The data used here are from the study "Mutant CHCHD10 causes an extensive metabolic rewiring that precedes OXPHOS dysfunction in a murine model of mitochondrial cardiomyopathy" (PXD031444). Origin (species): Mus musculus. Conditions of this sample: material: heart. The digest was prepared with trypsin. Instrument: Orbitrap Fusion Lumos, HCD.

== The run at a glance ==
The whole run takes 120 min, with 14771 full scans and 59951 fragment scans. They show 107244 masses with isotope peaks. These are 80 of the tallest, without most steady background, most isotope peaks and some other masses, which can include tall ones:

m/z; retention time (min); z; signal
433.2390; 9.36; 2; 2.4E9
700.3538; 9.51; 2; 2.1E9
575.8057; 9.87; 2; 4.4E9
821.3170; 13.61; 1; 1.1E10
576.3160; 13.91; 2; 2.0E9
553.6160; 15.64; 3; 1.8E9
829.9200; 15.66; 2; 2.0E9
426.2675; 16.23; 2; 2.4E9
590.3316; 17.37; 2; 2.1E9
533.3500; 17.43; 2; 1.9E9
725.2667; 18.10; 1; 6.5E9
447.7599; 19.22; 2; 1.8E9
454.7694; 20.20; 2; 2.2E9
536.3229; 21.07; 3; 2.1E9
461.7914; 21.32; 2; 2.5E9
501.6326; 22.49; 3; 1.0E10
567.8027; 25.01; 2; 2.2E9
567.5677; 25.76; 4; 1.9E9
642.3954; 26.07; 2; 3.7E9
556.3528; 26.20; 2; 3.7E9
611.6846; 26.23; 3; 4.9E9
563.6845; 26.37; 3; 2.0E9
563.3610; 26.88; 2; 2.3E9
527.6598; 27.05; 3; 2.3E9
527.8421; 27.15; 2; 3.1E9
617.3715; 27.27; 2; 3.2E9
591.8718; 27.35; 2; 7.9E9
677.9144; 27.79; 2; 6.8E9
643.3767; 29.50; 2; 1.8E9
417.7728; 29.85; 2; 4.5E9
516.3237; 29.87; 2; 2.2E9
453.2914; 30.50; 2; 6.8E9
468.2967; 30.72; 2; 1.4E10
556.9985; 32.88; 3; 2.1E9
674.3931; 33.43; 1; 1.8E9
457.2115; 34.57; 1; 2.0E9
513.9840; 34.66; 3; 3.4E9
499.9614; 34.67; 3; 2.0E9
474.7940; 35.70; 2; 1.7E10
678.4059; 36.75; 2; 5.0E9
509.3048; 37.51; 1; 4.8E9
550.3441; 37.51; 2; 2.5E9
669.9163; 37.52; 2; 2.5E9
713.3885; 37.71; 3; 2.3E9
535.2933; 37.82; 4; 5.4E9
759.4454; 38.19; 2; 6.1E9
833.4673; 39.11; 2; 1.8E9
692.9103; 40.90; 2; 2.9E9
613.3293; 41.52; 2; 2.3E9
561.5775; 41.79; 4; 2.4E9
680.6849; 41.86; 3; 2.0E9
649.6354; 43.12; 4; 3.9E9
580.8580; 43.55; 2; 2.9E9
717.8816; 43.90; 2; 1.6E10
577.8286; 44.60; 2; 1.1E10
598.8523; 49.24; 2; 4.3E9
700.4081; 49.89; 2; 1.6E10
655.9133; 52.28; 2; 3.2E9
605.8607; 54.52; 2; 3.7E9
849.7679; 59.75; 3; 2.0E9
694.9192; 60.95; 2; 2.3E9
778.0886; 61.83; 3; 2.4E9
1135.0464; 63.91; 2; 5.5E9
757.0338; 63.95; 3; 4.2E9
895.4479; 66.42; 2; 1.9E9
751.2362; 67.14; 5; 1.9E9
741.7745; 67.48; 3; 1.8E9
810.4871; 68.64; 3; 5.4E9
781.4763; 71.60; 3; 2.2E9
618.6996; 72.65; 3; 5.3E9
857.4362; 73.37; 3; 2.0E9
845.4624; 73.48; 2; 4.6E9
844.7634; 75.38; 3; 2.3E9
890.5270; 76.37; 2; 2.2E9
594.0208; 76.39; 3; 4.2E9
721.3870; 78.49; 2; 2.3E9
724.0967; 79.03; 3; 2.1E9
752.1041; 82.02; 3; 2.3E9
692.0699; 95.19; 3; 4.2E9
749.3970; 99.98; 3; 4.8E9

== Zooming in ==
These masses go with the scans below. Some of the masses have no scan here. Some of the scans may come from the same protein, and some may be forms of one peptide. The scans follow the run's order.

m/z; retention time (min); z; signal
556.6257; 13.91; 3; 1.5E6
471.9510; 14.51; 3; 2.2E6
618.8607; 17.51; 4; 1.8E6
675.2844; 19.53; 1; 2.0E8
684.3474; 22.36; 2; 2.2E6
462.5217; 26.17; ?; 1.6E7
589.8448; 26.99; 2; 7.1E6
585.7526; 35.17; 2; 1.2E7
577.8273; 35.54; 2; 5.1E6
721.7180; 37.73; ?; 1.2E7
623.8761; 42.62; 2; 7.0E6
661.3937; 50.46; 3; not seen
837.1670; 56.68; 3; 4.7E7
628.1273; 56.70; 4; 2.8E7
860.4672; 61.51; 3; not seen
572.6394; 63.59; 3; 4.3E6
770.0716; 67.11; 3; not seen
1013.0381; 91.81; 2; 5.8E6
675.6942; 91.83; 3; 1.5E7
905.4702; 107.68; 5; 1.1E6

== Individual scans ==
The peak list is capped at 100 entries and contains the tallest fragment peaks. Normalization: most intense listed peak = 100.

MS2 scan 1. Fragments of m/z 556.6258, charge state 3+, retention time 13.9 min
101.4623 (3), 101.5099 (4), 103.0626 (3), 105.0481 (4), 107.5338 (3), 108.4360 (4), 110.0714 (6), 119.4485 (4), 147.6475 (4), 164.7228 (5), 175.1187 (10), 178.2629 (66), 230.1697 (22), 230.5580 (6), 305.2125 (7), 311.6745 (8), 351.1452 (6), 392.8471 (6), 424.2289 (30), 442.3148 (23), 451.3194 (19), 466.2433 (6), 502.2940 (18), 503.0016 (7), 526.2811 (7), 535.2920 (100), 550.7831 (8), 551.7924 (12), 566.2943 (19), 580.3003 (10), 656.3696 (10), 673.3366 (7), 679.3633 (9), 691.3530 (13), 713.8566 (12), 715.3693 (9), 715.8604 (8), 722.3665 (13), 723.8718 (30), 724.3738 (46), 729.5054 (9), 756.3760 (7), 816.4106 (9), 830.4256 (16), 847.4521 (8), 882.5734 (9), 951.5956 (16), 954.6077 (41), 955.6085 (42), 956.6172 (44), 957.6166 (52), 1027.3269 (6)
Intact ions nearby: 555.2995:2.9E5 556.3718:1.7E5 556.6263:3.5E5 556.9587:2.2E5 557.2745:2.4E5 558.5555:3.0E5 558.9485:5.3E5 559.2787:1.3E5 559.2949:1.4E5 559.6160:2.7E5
Match: [TMTpro]-GM[Oxidation]GPGTPAGYGR[Methyl]GR
Chance of being right: 35%
Fragment ions: 175.1187 [y1], 305.2125 [intact tag], 311.6745 [y5++], 424.2289 [y8++], 466.2433 [y9-NH3++], 502.2940 [b3-CH4SO], 535.2920 [prec-CH4SO+++], 551.7924 [y11++], 566.2943 [b3], 580.3003 [y12++], 656.3696 [b5-CH4SO], 679.3633 [y6], 830.4256 [y8-NH3], 847.4521 [y8]

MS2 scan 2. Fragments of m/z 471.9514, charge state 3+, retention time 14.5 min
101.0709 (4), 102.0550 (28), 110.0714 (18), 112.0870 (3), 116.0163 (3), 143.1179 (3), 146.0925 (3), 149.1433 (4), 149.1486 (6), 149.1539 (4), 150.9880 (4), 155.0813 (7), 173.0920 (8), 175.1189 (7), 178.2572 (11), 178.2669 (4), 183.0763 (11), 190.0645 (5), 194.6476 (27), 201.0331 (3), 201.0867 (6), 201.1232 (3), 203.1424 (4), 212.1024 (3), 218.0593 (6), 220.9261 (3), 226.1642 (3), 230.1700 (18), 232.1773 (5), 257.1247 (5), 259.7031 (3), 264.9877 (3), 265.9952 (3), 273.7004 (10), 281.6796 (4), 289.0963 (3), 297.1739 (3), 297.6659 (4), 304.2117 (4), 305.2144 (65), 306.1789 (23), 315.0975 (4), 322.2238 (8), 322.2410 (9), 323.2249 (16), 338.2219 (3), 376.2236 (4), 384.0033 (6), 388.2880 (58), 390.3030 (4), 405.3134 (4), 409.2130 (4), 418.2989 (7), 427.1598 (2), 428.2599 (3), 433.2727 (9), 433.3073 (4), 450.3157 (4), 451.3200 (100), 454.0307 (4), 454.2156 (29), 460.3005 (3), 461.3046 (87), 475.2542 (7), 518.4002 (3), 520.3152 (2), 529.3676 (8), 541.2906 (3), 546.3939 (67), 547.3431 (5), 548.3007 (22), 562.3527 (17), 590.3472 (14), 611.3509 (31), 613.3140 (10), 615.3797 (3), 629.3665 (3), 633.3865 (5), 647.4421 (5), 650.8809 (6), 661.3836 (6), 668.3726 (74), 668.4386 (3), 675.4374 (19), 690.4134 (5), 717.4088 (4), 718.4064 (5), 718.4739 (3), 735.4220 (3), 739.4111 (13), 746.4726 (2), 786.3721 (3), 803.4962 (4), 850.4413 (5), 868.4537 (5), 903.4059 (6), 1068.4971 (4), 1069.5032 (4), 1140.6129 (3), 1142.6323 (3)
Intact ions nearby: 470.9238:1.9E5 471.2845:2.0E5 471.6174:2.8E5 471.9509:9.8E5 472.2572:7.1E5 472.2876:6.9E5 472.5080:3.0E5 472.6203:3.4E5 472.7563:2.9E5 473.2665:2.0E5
Match: LK[TMTpro]EAGC[Carbamidomethyl]K[TMTpro]
Chance of being right: 99%
Fragment ions: 102.0550 [imm E], 226.1642 [y1++], 273.7004 [b2++], 289.0963 [int(AGC[Carbamidomethyl])], 297.6659 [y2-NH3++], 305.2144 [intact tag], 306.1789 [y2++], 338.2219 [b3++], 433.3073 [y1-H2O], 451.3200 [y1], 518.4002 [a2], 529.3676 [b2-NH3], 546.3939 [b2], 611.3509 [y2], 615.3797 [int(K[TMTpro]EA-H2O)], 633.3865 [int(K[TMTpro]EA)], 647.4421 [a3], 650.8809 [y6++], 668.3726 [y3], 675.4374 [b3], 690.4134 [int(K[TMTpro]EAG)], 718.4739 [a4], 739.4111 [y4], 746.4726 [b4], 803.4962 [b5], 850.4413 [y5-H2O], 868.4537 [y5]

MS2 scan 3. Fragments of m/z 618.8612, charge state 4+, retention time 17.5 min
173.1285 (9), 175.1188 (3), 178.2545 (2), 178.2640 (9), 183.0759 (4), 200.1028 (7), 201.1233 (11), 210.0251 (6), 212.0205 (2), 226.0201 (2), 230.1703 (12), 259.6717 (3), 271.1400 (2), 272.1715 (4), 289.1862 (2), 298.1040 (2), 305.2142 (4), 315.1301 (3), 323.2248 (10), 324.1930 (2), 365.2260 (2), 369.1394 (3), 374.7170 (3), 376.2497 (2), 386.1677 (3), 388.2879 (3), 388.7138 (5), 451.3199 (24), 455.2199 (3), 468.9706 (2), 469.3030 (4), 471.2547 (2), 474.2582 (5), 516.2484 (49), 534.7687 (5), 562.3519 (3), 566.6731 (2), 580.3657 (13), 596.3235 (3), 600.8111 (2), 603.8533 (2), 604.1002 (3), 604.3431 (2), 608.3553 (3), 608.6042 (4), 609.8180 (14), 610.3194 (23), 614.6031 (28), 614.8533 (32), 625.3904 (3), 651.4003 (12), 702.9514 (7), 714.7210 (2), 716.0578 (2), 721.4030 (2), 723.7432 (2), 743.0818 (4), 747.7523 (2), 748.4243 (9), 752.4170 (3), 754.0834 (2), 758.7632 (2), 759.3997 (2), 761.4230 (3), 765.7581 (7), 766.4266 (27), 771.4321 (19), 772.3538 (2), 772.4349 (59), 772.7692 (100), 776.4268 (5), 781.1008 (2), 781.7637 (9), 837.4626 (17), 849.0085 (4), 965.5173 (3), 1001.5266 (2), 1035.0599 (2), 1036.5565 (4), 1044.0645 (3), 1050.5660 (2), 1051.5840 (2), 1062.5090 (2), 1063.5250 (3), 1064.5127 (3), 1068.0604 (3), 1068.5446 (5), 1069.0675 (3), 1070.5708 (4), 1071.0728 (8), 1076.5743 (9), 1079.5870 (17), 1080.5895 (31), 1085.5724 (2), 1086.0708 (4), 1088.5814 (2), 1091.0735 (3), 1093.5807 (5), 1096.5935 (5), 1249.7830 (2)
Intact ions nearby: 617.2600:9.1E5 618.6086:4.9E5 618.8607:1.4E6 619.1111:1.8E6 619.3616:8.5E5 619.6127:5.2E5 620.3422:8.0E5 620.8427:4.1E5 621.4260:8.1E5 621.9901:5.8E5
Match: [TMTpro]-GREEYEGPNK[TMTpro]K[TMTpro]PR
Chance of being right: 90%
Fragment ions: 175.1188 [y1], 259.6717 [b2++], 272.1715 [y2], 305.2142 [intact tag], 324.1930 [b3++], 388.7138 [b4++], 468.9706 [y7+++], 469.3030 [y7+++ isotope], 534.7687 [b6++], 614.6031 [prec-NH3++++], 614.8533 [prec-NH3++++ isotope], 702.9514 [y7++], 748.4243 [a4], 759.3997 [b4-NH3], 776.4268 [b4], 849.0085 [y9++], 1068.5446 [b6]

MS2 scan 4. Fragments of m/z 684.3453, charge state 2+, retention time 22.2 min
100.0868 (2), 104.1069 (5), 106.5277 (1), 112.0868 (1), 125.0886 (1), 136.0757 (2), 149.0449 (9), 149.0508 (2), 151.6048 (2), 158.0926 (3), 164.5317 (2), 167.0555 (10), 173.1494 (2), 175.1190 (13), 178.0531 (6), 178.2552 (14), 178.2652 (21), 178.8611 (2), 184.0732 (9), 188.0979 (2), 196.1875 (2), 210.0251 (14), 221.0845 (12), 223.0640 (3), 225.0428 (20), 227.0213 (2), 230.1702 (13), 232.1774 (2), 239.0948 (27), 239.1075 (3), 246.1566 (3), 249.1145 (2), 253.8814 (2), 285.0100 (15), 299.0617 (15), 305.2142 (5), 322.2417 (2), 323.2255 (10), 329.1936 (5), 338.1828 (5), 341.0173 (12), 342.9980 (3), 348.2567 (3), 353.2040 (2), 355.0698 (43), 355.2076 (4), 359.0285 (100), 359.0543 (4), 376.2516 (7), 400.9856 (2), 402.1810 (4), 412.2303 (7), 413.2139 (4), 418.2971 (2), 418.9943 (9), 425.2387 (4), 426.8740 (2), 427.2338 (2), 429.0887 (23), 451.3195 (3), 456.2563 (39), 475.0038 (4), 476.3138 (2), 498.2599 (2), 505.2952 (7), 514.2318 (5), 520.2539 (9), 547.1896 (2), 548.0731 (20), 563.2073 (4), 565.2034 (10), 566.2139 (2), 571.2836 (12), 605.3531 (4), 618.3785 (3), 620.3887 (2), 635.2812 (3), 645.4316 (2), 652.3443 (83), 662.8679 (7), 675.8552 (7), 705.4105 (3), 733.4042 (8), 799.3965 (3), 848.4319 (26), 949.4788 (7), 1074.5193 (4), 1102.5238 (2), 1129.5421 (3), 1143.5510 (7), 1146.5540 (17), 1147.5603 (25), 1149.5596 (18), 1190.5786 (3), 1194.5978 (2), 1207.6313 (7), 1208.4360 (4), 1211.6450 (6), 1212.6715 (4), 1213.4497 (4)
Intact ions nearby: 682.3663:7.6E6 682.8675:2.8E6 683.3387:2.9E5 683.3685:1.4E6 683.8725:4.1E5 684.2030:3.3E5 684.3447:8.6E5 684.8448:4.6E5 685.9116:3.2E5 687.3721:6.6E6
Match: [TMTpro]-AELDDTPM[Oxidation]R
Chance of being right: 90%
Fragment ions: 112.0868 [imm R-NH3], 158.0926 [y1-NH3], 175.1190 [y1], 305.2142 [intact tag], 348.2567 [a1], 355.2076 [y3-CH4SO], 376.2516 [b1], 402.1810 [y3-NH3], 456.2563 [y4-CH4SO], 505.2952 [b2], 520.2539 [y4], 571.2836 [y5-CH4SO], 618.3785 [b3], 635.2812 [y5], 652.3443 [prec-CH4SO++], 705.4105 [a4], 733.4042 [b4], 799.3965 [y7-CH4SO], 848.4319 [b5], 949.4788 [b6]

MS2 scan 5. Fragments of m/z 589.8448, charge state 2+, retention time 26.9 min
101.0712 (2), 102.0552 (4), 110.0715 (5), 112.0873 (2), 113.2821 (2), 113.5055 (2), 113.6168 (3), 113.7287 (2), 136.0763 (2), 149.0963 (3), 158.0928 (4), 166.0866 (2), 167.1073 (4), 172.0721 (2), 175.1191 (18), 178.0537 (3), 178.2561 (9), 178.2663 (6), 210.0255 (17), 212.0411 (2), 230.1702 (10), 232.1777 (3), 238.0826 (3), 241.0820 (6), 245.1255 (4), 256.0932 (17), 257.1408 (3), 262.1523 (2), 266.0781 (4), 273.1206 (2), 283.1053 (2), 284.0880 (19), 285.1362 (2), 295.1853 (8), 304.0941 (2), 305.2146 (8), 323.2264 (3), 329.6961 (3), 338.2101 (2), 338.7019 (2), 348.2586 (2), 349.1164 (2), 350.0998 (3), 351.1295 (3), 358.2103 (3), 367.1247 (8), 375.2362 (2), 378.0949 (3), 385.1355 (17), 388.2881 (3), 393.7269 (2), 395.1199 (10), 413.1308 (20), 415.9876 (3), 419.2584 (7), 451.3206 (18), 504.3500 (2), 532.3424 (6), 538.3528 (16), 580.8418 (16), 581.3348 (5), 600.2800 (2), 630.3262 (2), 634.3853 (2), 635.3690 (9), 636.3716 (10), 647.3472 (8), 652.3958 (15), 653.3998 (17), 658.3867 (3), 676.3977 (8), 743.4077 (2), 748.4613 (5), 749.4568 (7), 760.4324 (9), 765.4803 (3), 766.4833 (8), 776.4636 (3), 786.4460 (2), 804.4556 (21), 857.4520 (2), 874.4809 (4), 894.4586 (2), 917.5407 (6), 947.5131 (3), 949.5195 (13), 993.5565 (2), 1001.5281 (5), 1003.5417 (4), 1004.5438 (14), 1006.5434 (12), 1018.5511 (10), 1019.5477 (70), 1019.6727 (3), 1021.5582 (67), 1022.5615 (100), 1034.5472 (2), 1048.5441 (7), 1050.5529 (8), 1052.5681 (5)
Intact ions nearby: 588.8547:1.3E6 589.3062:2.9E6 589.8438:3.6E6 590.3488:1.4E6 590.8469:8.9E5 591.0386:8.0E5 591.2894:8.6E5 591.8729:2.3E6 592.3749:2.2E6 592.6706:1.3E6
Match: [TMTpro]-NLGSQLSR
Chance of being right: 99%
Fragment ions: 101.0712 [imm Q], 112.0873 [imm R-NH3], 158.0928 [y1-NH3], 175.1191 [y1], 245.1255 [y2-NH3], 262.1523 [y2], 305.2146 [intact tag], 358.2103 [y3-NH3], 375.2362 [y3], 419.2584 [b1], 504.3500 [a2], 532.3424 [b2], 580.8418 [prec-H2O++], 581.3348 [prec-NH3++], 630.3262 [y6-NH3], 647.3472 [y6], 658.3867 [b4-H2O], 676.3977 [b4], 743.4077 [y7-NH3], 760.4324 [y7], 776.4636 [a5], 786.4460 [b5-H2O], 804.4556 [b5], 917.5407 [b6]

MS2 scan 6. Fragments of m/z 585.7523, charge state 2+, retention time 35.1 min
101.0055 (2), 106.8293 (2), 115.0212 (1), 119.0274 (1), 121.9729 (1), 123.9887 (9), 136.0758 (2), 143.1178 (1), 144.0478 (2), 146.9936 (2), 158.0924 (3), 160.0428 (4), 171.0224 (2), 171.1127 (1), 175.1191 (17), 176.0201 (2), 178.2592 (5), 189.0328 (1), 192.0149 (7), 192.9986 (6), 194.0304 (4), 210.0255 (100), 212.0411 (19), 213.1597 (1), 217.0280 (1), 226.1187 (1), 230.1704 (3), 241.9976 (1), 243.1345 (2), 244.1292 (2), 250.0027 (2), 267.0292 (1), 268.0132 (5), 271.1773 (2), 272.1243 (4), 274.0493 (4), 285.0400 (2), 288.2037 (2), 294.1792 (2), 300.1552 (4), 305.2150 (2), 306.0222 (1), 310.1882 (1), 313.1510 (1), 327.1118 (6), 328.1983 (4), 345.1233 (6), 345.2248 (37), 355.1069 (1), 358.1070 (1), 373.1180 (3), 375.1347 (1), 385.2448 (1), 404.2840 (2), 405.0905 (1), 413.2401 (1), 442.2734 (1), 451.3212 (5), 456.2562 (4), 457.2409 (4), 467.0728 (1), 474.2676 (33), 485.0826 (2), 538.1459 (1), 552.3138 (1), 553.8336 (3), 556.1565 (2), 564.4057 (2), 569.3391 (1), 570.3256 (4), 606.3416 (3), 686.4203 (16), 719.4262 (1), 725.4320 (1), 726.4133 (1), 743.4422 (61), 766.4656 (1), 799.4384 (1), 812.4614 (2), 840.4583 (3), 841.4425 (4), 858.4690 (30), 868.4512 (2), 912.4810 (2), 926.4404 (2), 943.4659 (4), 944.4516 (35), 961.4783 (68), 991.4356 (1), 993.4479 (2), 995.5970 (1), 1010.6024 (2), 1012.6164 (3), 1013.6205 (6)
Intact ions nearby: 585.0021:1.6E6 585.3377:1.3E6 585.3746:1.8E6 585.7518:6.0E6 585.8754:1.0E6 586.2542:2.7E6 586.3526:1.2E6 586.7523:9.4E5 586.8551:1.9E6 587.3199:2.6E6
Match: unknown

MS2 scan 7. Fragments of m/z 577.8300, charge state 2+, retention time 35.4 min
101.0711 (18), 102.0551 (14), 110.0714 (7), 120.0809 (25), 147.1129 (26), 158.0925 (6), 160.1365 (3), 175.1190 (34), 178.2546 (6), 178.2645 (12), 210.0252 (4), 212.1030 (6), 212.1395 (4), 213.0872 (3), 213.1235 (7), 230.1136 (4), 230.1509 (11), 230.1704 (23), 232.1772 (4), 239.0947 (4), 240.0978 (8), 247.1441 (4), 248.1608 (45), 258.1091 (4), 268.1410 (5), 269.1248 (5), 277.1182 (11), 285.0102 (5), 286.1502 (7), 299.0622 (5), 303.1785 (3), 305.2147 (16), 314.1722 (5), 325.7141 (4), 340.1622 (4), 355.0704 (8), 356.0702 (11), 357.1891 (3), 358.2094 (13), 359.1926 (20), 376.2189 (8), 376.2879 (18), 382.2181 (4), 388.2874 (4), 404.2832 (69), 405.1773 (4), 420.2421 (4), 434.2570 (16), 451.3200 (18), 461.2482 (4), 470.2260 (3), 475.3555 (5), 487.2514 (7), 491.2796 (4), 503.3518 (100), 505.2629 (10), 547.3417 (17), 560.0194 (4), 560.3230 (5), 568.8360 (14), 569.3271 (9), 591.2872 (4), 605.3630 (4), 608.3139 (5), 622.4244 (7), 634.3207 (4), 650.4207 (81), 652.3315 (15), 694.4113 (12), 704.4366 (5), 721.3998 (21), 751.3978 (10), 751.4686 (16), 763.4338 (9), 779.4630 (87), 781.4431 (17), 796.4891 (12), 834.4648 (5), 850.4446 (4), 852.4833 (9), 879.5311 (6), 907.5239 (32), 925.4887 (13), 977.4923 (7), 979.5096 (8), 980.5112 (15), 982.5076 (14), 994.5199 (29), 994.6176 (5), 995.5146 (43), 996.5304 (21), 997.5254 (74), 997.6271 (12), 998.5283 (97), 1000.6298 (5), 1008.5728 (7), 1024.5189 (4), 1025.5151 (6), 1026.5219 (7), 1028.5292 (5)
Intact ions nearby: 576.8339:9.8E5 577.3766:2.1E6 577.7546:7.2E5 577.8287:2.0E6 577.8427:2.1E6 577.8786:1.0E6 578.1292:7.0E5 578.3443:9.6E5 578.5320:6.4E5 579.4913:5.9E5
Match: [TMTpro]-EIFSAQR
Chance of being right: 90%
Fragment ions: 101.0711 [imm Q], 102.0551 [imm E], 120.0809 [imm F], 158.0925 [y1-NH3], 175.1190 [y1], 286.1502 [y2-NH3], 303.1785 [y2], 305.2147 [intact tag], 357.1891 [y3-NH3], 434.2570 [b1], 461.2482 [y4], 547.3417 [b2], 591.2872 [y5-NH3], 608.3139 [y5], 694.4113 [b3], 721.3998 [y6], 763.4338 [b4-H2O], 781.4431 [b4], 834.4648 [b5-H2O], 852.4833 [b5]

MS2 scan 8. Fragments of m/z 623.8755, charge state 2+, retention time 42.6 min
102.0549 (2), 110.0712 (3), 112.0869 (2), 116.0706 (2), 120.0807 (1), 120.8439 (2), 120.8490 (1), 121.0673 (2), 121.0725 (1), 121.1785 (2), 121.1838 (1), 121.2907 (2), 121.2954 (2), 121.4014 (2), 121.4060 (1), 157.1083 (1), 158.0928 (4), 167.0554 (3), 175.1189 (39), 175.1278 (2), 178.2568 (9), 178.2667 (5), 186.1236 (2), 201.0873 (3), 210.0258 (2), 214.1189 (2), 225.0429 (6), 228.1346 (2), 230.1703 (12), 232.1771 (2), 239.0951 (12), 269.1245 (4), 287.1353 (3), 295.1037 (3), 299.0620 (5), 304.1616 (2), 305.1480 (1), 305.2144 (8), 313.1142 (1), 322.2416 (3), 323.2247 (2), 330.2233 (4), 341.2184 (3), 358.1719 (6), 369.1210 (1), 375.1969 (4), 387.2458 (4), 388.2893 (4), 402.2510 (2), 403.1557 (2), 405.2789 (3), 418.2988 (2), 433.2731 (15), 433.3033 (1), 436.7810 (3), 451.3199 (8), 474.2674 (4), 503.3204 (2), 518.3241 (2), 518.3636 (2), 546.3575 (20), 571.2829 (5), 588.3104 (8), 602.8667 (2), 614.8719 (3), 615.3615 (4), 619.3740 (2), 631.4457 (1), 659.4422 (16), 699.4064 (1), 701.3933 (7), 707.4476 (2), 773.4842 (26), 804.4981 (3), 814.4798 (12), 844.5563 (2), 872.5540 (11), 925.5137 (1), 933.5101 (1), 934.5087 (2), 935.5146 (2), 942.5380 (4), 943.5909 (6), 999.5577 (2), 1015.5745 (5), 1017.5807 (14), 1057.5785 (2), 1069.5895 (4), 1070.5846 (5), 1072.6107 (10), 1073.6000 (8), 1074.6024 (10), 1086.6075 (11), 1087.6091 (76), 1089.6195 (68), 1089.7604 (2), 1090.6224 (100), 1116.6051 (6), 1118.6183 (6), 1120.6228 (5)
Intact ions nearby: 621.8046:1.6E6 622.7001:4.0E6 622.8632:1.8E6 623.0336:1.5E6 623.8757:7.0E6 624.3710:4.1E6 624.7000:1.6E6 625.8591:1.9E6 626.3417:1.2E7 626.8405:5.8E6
Match: [TMTpro]-QLINVAER
Chance of being right: 99%
Fragment ions: 102.0549 [imm E], 112.0869 [imm R-NH3], 157.1083 [y1-H2O], 158.0928 [y1-NH3], 175.1189 [y1], 287.1353 [y2-NH3], 304.1616 [y2], 305.2144 [intact tag], 341.2184 [int(LIN)], 358.1719 [y3-NH3], 375.1969 [y3], 405.2789 [a1], 433.2731 [b1], 474.2674 [y4], 518.3636 [a2], 546.3575 [b2], 571.2829 [y5-NH3], 588.3104 [y5], 614.8719 [prec-H2O++], 615.3615 [prec-NH3++], 631.4457 [a3], 659.4422 [b3], 701.3933 [y6], 773.4842 [b4], 814.4798 [y7], 844.5563 [a5], 872.5540 [b5], 943.5909 [b6]

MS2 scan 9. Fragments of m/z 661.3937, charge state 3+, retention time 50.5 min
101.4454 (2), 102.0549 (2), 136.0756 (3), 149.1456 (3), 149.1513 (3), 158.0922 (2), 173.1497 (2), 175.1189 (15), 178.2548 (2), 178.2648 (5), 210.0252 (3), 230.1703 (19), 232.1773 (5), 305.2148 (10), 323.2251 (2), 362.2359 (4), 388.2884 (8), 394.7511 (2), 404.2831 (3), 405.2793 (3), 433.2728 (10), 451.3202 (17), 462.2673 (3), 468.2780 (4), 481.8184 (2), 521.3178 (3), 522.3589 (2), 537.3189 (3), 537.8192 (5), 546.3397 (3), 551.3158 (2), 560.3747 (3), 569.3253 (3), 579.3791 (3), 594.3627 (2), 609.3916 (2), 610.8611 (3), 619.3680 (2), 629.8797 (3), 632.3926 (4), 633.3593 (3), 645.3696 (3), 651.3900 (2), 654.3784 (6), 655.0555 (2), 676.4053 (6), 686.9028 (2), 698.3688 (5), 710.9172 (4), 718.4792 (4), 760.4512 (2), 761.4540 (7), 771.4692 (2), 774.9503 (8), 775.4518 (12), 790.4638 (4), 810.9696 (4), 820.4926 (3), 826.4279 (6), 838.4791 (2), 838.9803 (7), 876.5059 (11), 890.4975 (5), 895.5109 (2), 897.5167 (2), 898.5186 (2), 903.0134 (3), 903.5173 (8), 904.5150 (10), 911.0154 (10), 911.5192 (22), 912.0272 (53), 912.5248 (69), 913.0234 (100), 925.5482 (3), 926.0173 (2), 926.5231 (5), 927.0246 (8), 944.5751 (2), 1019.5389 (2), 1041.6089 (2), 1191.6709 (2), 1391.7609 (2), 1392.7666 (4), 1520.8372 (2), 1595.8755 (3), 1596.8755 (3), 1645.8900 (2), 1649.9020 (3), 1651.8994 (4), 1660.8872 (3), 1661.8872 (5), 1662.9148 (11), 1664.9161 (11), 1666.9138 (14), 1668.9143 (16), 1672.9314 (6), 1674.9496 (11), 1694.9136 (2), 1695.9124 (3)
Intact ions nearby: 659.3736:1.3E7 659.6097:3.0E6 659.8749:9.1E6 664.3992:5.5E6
Match: [TMTpro]-GAPK[TMTpro]EESIVSSLR selected as M+1
Chance of being right: 90%
Fragment ions: 102.0549 [imm E], 158.0922 [y1-NH3], 175.1189 [y1], 305.2148 [intact tag], 362.2359 [b1], 405.2793 [a2], 433.2728 [b2], 462.2673 [y4], 481.8184 [b4++], 546.3397 [b5++], 610.8611 [b6++], 645.3696 [b7-H2O++], 654.3784 [b7++], 655.0555 [prec-H2O+++], 710.9172 [b8++], 760.4512 [b9++], 761.4540 [y7], 774.9503 [y11++], 775.4518 [y11++ isotope], 838.4791 [b11-H2O++], 838.9803 [b11-NH3++], 890.4975 [y8], 895.5109 [b12-NH3++], 1019.5389 [y9]

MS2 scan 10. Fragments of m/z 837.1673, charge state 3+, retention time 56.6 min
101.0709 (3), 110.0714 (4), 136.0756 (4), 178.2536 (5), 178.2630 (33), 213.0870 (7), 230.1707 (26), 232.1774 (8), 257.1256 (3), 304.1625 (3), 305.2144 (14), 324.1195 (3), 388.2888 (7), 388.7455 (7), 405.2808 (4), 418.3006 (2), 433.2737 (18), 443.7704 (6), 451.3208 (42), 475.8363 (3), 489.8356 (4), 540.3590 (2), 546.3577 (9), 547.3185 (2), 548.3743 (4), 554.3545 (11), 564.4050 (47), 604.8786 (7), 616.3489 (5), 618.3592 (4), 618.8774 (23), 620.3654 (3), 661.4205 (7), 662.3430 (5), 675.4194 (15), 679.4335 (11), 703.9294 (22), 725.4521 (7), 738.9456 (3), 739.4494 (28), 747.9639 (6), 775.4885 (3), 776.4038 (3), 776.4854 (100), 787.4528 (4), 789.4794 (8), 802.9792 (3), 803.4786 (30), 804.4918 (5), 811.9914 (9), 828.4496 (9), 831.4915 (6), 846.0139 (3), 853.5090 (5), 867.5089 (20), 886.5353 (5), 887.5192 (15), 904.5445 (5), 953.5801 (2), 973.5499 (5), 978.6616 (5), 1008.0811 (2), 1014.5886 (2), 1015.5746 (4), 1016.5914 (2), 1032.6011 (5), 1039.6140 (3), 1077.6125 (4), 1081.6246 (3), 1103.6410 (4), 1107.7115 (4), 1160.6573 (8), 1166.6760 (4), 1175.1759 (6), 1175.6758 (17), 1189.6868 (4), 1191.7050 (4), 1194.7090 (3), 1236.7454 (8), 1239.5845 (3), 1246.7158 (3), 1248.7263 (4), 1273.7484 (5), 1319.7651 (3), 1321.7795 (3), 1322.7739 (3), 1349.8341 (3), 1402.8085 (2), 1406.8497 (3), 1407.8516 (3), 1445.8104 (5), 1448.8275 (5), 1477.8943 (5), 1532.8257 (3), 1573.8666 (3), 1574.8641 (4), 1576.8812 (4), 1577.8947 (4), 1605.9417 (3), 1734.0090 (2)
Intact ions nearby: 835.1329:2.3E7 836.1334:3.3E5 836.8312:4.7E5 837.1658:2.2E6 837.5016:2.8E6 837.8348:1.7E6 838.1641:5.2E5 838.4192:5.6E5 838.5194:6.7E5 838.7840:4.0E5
Match: [TMTpro]-QLK[TMTpro]EELGAQQPDLK[TMTpro]
Chance of being right: 99%
Fragment ions: 101.0709 [imm Q], 213.0870 [int(PD)], 257.1256 [int(QQ)], 305.2144 [intact tag], 388.7455 [y4++], 405.2808 [a1], 433.2737 [b1], 443.7704 [y5-H2O++], 451.3208 [y1], 489.8356 [b3++], 546.3577 [b2], 554.3545 [b4++], 564.4050 [y2], 618.8774 [b5++], 661.4205 [y3-H2O], 675.4194 [b6++], 679.4335 [y3], 703.9294 [b7++], 739.4494 [b8++], 776.4854 [y4], 803.4786 [b9++], 831.4915 [prec-NH3+++], 867.5089 [b10++], 886.5353 [y5-H2O], 887.5192 [y5-NH3], 904.5445 [y5], 973.5499 [b12++], 978.6616 [b3], 1014.5886 [y6-H2O], 1015.5746 [y6-NH3], 1032.6011 [y6], 1103.6410 [y7], 1107.7115 [b4], 1160.6573 [y8], 1236.7454 [b5], 1273.7484 [y9], 1349.8341 [b6], 1406.8497 [b7], 1407.8516 [b7 isotope], 1477.8943 [b8], 1605.9417 [b9], 1734.0090 [b10]

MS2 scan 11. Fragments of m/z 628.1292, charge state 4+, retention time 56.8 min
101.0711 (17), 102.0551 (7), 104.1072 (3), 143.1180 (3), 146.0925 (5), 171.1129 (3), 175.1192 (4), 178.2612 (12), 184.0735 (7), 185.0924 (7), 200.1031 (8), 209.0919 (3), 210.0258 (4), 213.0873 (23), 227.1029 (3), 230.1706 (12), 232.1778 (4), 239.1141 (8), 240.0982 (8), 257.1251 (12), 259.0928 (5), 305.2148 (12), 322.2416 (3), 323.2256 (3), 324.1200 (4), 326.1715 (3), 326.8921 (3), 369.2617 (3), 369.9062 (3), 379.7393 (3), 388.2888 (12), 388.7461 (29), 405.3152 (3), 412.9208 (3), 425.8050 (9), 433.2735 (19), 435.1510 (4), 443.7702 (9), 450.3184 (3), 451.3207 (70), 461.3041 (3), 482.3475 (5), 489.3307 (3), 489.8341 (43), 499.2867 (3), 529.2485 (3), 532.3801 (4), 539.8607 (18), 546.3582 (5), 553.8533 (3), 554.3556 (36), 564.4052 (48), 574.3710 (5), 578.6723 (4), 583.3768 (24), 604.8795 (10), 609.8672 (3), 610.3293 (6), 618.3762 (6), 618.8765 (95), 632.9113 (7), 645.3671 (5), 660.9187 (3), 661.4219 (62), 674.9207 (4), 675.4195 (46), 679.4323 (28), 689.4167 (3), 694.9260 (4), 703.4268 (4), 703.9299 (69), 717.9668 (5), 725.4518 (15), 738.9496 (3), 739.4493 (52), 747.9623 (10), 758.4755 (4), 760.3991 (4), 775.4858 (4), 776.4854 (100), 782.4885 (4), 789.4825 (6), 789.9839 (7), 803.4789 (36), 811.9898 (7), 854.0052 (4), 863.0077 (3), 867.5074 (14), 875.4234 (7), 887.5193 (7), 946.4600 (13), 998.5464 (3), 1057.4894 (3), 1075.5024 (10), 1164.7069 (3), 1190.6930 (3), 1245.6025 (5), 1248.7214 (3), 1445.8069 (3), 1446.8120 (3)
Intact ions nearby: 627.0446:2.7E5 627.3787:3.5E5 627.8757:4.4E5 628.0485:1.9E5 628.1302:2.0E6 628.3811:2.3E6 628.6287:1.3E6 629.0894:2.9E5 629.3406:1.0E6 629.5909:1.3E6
The same neutral mass as scan 10, in a different charge state and at about the same time. Recurring here: scan 10's b8++, b9++, b10++, y1, y2, y3, y4 and y4++.
Match: [TMTpro]-QLK[TMTpro]EELGAQQPDLK[TMTpro]
Chance of being right: 99%
Fragment ions: 101.0711 [imm Q], 102.0551 [imm E], 143.1180 [int(LG-CO)], 171.1129 [int(LG)], 185.0924 [int(PD-CO)], 200.1031 [int(AQ)], 213.0873 [int(PD)], 257.1251 [int(QQ)], 259.0928 [int(EE)], 305.2148 [intact tag], 326.1715 [int(PDL)], 379.7393 [y4-H2O++], 388.7461 [y4++], 433.2735 [b1], 443.7702 [y5-H2O++], 451.3207 [y1], 489.8341 [b3++], 546.3582 [b2], 554.3556 [b4++], 564.4052 [y2], 609.8672 [b5-H2O++], 618.8765 [b5++], 661.4219 [y3-H2O], 675.4195 [b6++], 679.4323 [y3], 694.9260 [b7-H2O++], 703.9299 [b7++], 739.4493 [b8++], 758.4755 [y4-H2O], 776.4854 [y4], 803.4789 [b9++], 867.5074 [b10++], 887.5193 [y5-NH3]

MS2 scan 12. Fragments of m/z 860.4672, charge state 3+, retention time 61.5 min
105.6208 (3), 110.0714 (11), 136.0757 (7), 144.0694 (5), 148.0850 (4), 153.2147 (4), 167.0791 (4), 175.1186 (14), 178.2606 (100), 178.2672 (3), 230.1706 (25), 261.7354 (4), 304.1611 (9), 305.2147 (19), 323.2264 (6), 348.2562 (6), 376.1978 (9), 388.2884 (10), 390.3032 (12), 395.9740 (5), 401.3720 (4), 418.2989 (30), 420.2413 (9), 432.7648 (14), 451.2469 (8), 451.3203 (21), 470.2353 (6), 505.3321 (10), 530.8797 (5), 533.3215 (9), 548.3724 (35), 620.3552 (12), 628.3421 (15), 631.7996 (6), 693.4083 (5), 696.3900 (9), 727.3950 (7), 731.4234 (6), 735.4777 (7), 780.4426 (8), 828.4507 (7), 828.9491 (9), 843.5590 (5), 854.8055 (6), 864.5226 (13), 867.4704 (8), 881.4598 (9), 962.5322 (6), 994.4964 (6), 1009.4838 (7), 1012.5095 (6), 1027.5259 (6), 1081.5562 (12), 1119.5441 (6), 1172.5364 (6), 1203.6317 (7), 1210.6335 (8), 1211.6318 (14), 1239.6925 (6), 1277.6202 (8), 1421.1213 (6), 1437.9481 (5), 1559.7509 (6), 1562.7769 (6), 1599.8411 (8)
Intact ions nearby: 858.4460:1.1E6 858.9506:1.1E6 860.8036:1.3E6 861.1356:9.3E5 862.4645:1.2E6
Match: [TMTpro]-LSTSSSISSADLFDEQRK[TMTpro]
Chance of being right: 99%
Fragment ions: 305.2147 [intact tag], 390.3032 [a1], 418.2989 [b1], 432.7648 [y4++], 451.3203 [y1], 505.3321 [b2], 620.3552 [y7++], 693.4083 [b4], 735.4777 [y3], 780.4426 [b5], 864.5226 [y4], 867.4704 [b6], 962.5322 [b7-H2O], 1081.5562 [y17++], 1239.6925 [y7], 1599.8411 [y11]

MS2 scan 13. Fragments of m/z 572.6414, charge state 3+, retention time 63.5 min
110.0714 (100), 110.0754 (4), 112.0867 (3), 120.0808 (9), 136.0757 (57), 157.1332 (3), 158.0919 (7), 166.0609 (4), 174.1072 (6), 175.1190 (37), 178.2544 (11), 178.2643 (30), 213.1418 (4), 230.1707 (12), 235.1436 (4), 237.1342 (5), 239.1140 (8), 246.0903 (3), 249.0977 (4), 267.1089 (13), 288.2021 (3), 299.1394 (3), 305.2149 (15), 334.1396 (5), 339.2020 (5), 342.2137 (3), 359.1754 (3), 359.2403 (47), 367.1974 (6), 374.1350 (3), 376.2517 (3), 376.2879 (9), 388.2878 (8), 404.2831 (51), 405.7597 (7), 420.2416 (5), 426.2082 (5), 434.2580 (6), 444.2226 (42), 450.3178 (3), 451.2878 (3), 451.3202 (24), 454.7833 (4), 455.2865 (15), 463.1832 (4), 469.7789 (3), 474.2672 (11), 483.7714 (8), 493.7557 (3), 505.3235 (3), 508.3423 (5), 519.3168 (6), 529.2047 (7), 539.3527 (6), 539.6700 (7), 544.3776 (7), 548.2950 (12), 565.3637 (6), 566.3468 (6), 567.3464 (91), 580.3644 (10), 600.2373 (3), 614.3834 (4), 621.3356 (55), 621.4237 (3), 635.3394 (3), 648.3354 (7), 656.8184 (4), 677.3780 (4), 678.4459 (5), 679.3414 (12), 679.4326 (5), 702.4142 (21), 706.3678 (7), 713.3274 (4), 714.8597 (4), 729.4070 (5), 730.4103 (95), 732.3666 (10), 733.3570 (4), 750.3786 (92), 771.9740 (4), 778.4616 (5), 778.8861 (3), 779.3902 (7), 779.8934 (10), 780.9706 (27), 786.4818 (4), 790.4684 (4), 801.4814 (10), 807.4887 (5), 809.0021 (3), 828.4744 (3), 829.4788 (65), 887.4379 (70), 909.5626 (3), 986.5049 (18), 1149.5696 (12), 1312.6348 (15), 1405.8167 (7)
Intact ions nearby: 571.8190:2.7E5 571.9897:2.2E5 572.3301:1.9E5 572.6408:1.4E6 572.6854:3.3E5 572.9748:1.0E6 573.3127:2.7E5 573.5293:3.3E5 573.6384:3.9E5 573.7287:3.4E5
Match: [TMTpro]-VYYVHEFDALR
Chance of being right: 99%
Fragment ions: 110.0714 [imm H], 112.0867 [imm R-NH3], 120.0808 [imm F], 136.0757 [imm Y], 158.0919 [y1-NH3], 175.1190 [y1], 237.1342 [int(VH)], 239.1140 [int(HE-CO)], 249.0977 [int(HE-H2O)], 267.1089 [int(HE)], 288.2021 [y2], 305.2149 [intact tag], 334.1396 [int(FDA)], 342.2137 [y3-NH3], 359.2403 [y3], 376.2879 [a1], 404.2831 [b1], 444.2226 [y7++], 463.1832 [int(EFDA)], 474.2672 [y4], 483.7714 [b5++], 493.7557 [y8++], 529.2047 [int(HEFD)], 539.3527 [a2], 548.2950 [b6++], 567.3464 [b2], 621.3356 [y5], 656.8184 [y10++], 679.3414 [b8++], 702.4142 [a3], 714.8597 [b9++], 730.4103 [b3], 732.3666 [y6-H2O], 733.3570 [y6-NH3], 750.3786 [y6], 801.4814 [a4], 829.4788 [b4], 887.4379 [y7], 986.5049 [y8], 1149.5696 [y9], 1312.6348 [y10]

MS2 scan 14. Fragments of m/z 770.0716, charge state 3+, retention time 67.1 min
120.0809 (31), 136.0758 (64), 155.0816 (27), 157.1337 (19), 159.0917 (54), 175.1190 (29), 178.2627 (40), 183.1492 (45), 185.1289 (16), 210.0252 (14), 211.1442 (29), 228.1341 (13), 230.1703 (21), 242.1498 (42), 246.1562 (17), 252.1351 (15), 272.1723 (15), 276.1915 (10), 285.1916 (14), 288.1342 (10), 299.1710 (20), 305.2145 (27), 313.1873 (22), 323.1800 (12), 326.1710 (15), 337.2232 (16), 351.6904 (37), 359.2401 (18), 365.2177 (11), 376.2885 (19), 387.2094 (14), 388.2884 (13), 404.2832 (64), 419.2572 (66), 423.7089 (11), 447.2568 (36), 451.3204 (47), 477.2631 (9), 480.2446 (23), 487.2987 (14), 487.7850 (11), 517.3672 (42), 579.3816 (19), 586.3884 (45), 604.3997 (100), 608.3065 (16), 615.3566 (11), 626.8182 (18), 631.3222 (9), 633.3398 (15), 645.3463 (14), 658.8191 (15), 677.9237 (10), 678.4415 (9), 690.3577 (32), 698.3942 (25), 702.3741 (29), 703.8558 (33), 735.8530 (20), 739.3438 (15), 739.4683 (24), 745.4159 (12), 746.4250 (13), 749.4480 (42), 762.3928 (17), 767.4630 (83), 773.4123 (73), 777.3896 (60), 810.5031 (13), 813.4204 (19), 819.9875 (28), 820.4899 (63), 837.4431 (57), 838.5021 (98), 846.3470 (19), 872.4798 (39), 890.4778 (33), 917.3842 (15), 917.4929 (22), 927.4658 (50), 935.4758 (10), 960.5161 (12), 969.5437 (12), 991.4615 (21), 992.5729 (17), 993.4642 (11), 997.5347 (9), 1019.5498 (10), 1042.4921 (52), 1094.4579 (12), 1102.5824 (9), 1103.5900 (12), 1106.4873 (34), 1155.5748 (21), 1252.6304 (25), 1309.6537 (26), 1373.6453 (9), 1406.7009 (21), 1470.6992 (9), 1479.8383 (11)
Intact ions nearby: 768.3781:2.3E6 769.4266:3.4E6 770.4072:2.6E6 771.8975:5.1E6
Match: [TMTpro]-VLSYAPGPLDNDM[Oxidation]QQLAR
Chance of being right: 99%
Fragment ions: 136.0758 [imm Y], 175.1190 [y1], 246.1562 [y2], 252.1351 [int(PGP)], 305.2145 [intact tag], 313.1873 [int(QLA)], 326.1710 [int(PLD)], 359.2401 [y3], 365.2177 [int(PGPL)], 376.2885 [a1], 404.2832 [b1], 480.2446 [int(PGPLD)], 487.2987 [y4], 517.3672 [b2], 586.3884 [b3-H2O], 604.3997 [b3], 615.3566 [y5], 626.8182 [y11-CH4SO++], 658.8191 [y11++], 698.3942 [y6-CH4SO], 703.8558 [y13-CH4SO++], 735.8530 [y13++], 739.4683 [a4], 749.4480 [b4-H2O], 762.3928 [y6], 767.4630 [b4], 810.5031 [a5], 813.4204 [y7-CH4SO], 820.4899 [b5-H2O], 838.5021 [b5], 927.4658 [y8-CH4SO], 991.4615 [y8], 992.5729 [b7], 1042.4921 [y9-CH4SO], 1106.4873 [y9], 1155.5748 [y10-CH4SO], 1252.6304 [y11-CH4SO], 1309.6537 [y12-CH4SO], 1373.6453 [y12], 1406.7009 [y13-CH4SO], 1470.6992 [y13]
Likely also present: [TMTpro]-NPEGAVFTWEPSTGK[TMTpro]DAVQK[TMTpro] (4+), giving 451.3204 [y1], 579.3816 [y2], 702.3741 [b4], 773.4123 [b5], 872.4798 [b6], 1019.5498 [b7]

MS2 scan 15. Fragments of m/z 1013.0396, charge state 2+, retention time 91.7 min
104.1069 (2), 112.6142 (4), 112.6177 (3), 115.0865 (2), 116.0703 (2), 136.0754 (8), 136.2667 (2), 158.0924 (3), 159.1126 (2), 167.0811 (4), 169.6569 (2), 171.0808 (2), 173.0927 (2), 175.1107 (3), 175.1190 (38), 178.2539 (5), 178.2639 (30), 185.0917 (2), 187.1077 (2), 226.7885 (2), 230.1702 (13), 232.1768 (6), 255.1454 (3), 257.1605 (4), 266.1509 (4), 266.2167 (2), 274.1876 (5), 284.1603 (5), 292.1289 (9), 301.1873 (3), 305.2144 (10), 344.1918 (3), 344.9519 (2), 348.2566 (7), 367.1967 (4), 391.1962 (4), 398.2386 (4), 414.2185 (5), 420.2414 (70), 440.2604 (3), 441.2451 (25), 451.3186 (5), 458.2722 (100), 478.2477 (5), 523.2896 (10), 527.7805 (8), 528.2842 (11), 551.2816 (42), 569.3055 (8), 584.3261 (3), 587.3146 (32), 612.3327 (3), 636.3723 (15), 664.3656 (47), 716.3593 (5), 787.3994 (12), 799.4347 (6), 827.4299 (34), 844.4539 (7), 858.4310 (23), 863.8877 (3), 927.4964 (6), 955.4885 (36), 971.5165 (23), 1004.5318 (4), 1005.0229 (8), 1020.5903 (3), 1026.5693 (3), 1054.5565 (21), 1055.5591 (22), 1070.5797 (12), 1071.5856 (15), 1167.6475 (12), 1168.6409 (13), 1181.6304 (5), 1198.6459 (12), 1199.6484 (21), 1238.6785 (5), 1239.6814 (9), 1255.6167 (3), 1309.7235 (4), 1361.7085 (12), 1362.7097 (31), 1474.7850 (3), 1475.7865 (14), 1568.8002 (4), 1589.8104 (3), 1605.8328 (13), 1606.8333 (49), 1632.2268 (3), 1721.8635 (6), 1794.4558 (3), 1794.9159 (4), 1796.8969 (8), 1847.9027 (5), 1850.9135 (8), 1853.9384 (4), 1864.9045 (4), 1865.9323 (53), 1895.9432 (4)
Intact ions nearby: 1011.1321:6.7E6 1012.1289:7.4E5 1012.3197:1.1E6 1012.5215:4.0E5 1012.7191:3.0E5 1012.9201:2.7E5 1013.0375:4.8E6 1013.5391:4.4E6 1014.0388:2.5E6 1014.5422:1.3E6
Match: [TMTpro]-DMLYQVLAAEEPSVR
Chance of being right: 99%
Fragment ions: 136.0754 [imm Y], 158.0924 [y1-NH3], 159.1126 [int(SV-CO)], 167.0811 [int(PS-H2O)], 175.1190 [y1], 185.0917 [int(PS)], 187.1077 [int(SV)], 257.1605 [y2-NH3], 266.1509 [int(PSV-H2O)], 274.1876 [y2], 284.1603 [int(PSV)], 292.1289 [int(YQ)], 305.2144 [intact tag], 344.1918 [y3-NH3], 391.1962 [int(YQV)], 420.2414 [b1], 440.2604 [y4-H2O], 441.2451 [y4-NH3], 458.2722 [y4], 523.2896 [a2], 551.2816 [b2], 569.3055 [y5-H2O], 587.3146 [y5], 636.3723 [a3], 664.3656 [b3], 716.3593 [y6], 787.3994 [y7], 799.4347 [a4], 827.4299 [b4], 858.4310 [y8], 927.4964 [a5], 955.4885 [b5], 971.5165 [y9], 1004.5318 [prec-NH3++], 1054.5565 [b6], 1055.5591 [b6 isotope], 1070.5797 [y10], 1071.5856 [y10 isotope], 1167.6475 [b7], 1168.6409 [b7 isotope], 1198.6459 [y11], 1238.6785 [b8], 1309.7235 [b9], 1361.7085 [y12], 1474.7850 [y13], 1605.8328 [y14]

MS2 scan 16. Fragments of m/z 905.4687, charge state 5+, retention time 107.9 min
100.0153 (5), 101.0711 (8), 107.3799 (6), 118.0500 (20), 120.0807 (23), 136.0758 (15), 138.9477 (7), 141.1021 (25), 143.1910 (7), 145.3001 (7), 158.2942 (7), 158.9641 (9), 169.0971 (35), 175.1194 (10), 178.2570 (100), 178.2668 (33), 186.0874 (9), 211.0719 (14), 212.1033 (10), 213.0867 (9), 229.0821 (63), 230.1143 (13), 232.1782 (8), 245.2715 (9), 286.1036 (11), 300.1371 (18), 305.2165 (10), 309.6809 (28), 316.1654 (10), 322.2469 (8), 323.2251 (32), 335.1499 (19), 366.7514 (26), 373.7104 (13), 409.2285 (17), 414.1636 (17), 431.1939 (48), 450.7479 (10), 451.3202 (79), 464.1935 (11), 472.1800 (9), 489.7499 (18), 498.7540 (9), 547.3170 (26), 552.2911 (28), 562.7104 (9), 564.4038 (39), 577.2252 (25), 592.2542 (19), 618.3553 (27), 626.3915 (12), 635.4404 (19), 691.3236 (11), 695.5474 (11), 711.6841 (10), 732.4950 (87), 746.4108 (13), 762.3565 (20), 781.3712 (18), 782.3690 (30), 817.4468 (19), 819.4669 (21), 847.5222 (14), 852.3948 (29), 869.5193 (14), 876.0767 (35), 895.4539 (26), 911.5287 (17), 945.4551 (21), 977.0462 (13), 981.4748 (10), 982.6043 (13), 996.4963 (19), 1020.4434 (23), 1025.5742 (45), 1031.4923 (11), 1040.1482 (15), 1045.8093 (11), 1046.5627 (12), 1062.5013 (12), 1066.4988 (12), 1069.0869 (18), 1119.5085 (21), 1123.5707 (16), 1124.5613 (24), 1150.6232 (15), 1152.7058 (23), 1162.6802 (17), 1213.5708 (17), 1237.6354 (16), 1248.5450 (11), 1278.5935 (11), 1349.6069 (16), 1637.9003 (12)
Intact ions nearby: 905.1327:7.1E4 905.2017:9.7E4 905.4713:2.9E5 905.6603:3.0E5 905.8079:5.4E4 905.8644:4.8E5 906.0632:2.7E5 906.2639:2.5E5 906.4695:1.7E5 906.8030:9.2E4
Match: [TMTpro]-GGQAQATQGYLEDEHAGAHAEEAFFNTILPAFDPALK[TMTpro]
Chance of being right: 90%
Fragment ions: 101.0711 [imm Q], 120.0807 [imm F], 136.0758 [imm Y], 305.2165 [intact tag], 316.1654 [int(PAF)], 366.7514 [y4++], 431.1939 [int(PAFD)], 451.3202 [y1], 547.3170 [b3], 564.4038 [y2], 618.3553 [b4], 635.4404 [y3], 732.4950 [y4], 746.4108 [b5], 817.4468 [b6], 847.5222 [y5], 852.3948 [b22+++], 876.0767 [b23+++], 945.4551 [b15++], 1045.8093 [b27+++], 1046.5627 [b8], 1162.6802 [y8], 1213.5708 [b21++]

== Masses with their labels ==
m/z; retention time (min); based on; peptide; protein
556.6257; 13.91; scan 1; [TMTpro]-GM[Oxidation]GPGTPAGYGR[Methyl]GR (only a guess); Sfpq, if the peptide is right
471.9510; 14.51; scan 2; LK[TMTpro]EAGC[Carbamidomethyl]K[TMTpro]; Apobec2
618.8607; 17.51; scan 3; [TMTpro]-GREEYEGPNK[TMTpro]K[TMTpro]PR; Sfpq
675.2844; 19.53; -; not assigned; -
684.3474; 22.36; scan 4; [TMTpro]-AELDDTPM[Oxidation]R; Sfpq
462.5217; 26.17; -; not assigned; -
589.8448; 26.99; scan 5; [TMTpro]-NLGSQLSR; Col6a6
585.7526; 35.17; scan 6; not assigned; -
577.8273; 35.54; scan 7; [TMTpro]-EIFSAQR; Col6a6
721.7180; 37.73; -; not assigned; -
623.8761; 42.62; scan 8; [TMTpro]-QLINVAER; Col6a6
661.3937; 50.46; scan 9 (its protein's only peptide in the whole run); [TMTpro]-GAPK[TMTpro]EESIVSSLR selected as M+1; Arfgap3 (rests on one peptide)
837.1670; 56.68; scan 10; [TMTpro]-QLK[TMTpro]EELGAQQPDLK[TMTpro]; Spr
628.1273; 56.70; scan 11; [TMTpro]-QLK[TMTpro]EELGAQQPDLK[TMTpro]; Spr
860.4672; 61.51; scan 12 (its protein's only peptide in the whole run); [TMTpro]-LSTSSSISSADLFDEQRK[TMTpro]; Arfgap3 (rests on one peptide)
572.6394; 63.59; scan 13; [TMTpro]-VYYVHEFDALR; Col6a6
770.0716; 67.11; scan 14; [TMTpro]-VLSYAPGPLDNDM[Oxidation]QQLAR; Spr
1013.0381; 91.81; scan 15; [TMTpro]-DMLYQVLAAEEPSVR; Spr
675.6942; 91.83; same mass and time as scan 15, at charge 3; [TMTpro]-DMLYQVLAAEEPSVR; Spr
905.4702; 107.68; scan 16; [TMTpro]-GGQAQATQGYLEDEHAGAHAEEAFFNTILPAFDPALK[TMTpro]; Apobec2

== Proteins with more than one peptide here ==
- Scans 2 and 16: 2 peptides of C->U-editing enzyme APOBEC-2 (Apobec2, Q9WV35). These scans cover residues 80-116 and 169-175 of its 224 residues.
- Scans 3 and 4: 2 peptides of Splicing factor, proline- and glutamine-rich (Sfpq, Q8VIJ6). These scans cover residues 342-350 and 686-698 of its 699 residues. Scan 1 may belong here too.
- Scans 5, 7, 8 and 13: 4 peptides of Collagen alpha-6(VI) chain (Col6a6, Q8C6K9). These scans cover residues 317-323, 589-599 and 1365-1380 of its 2265 residues.
- Scans 9 and 12: 2 peptides of ADP-ribosylation factor GTPase-activating protein 3 (Arfgap3, Q9D8S3). These scans cover residues 264-276 and 457-474 of its 523 residues.
- Scans 10, 11, 14 and 15: 3 peptides of Sepiapterin reductase (Spr, Q64105). These scans cover residues 50-63 and 179-211 of its 261 residues.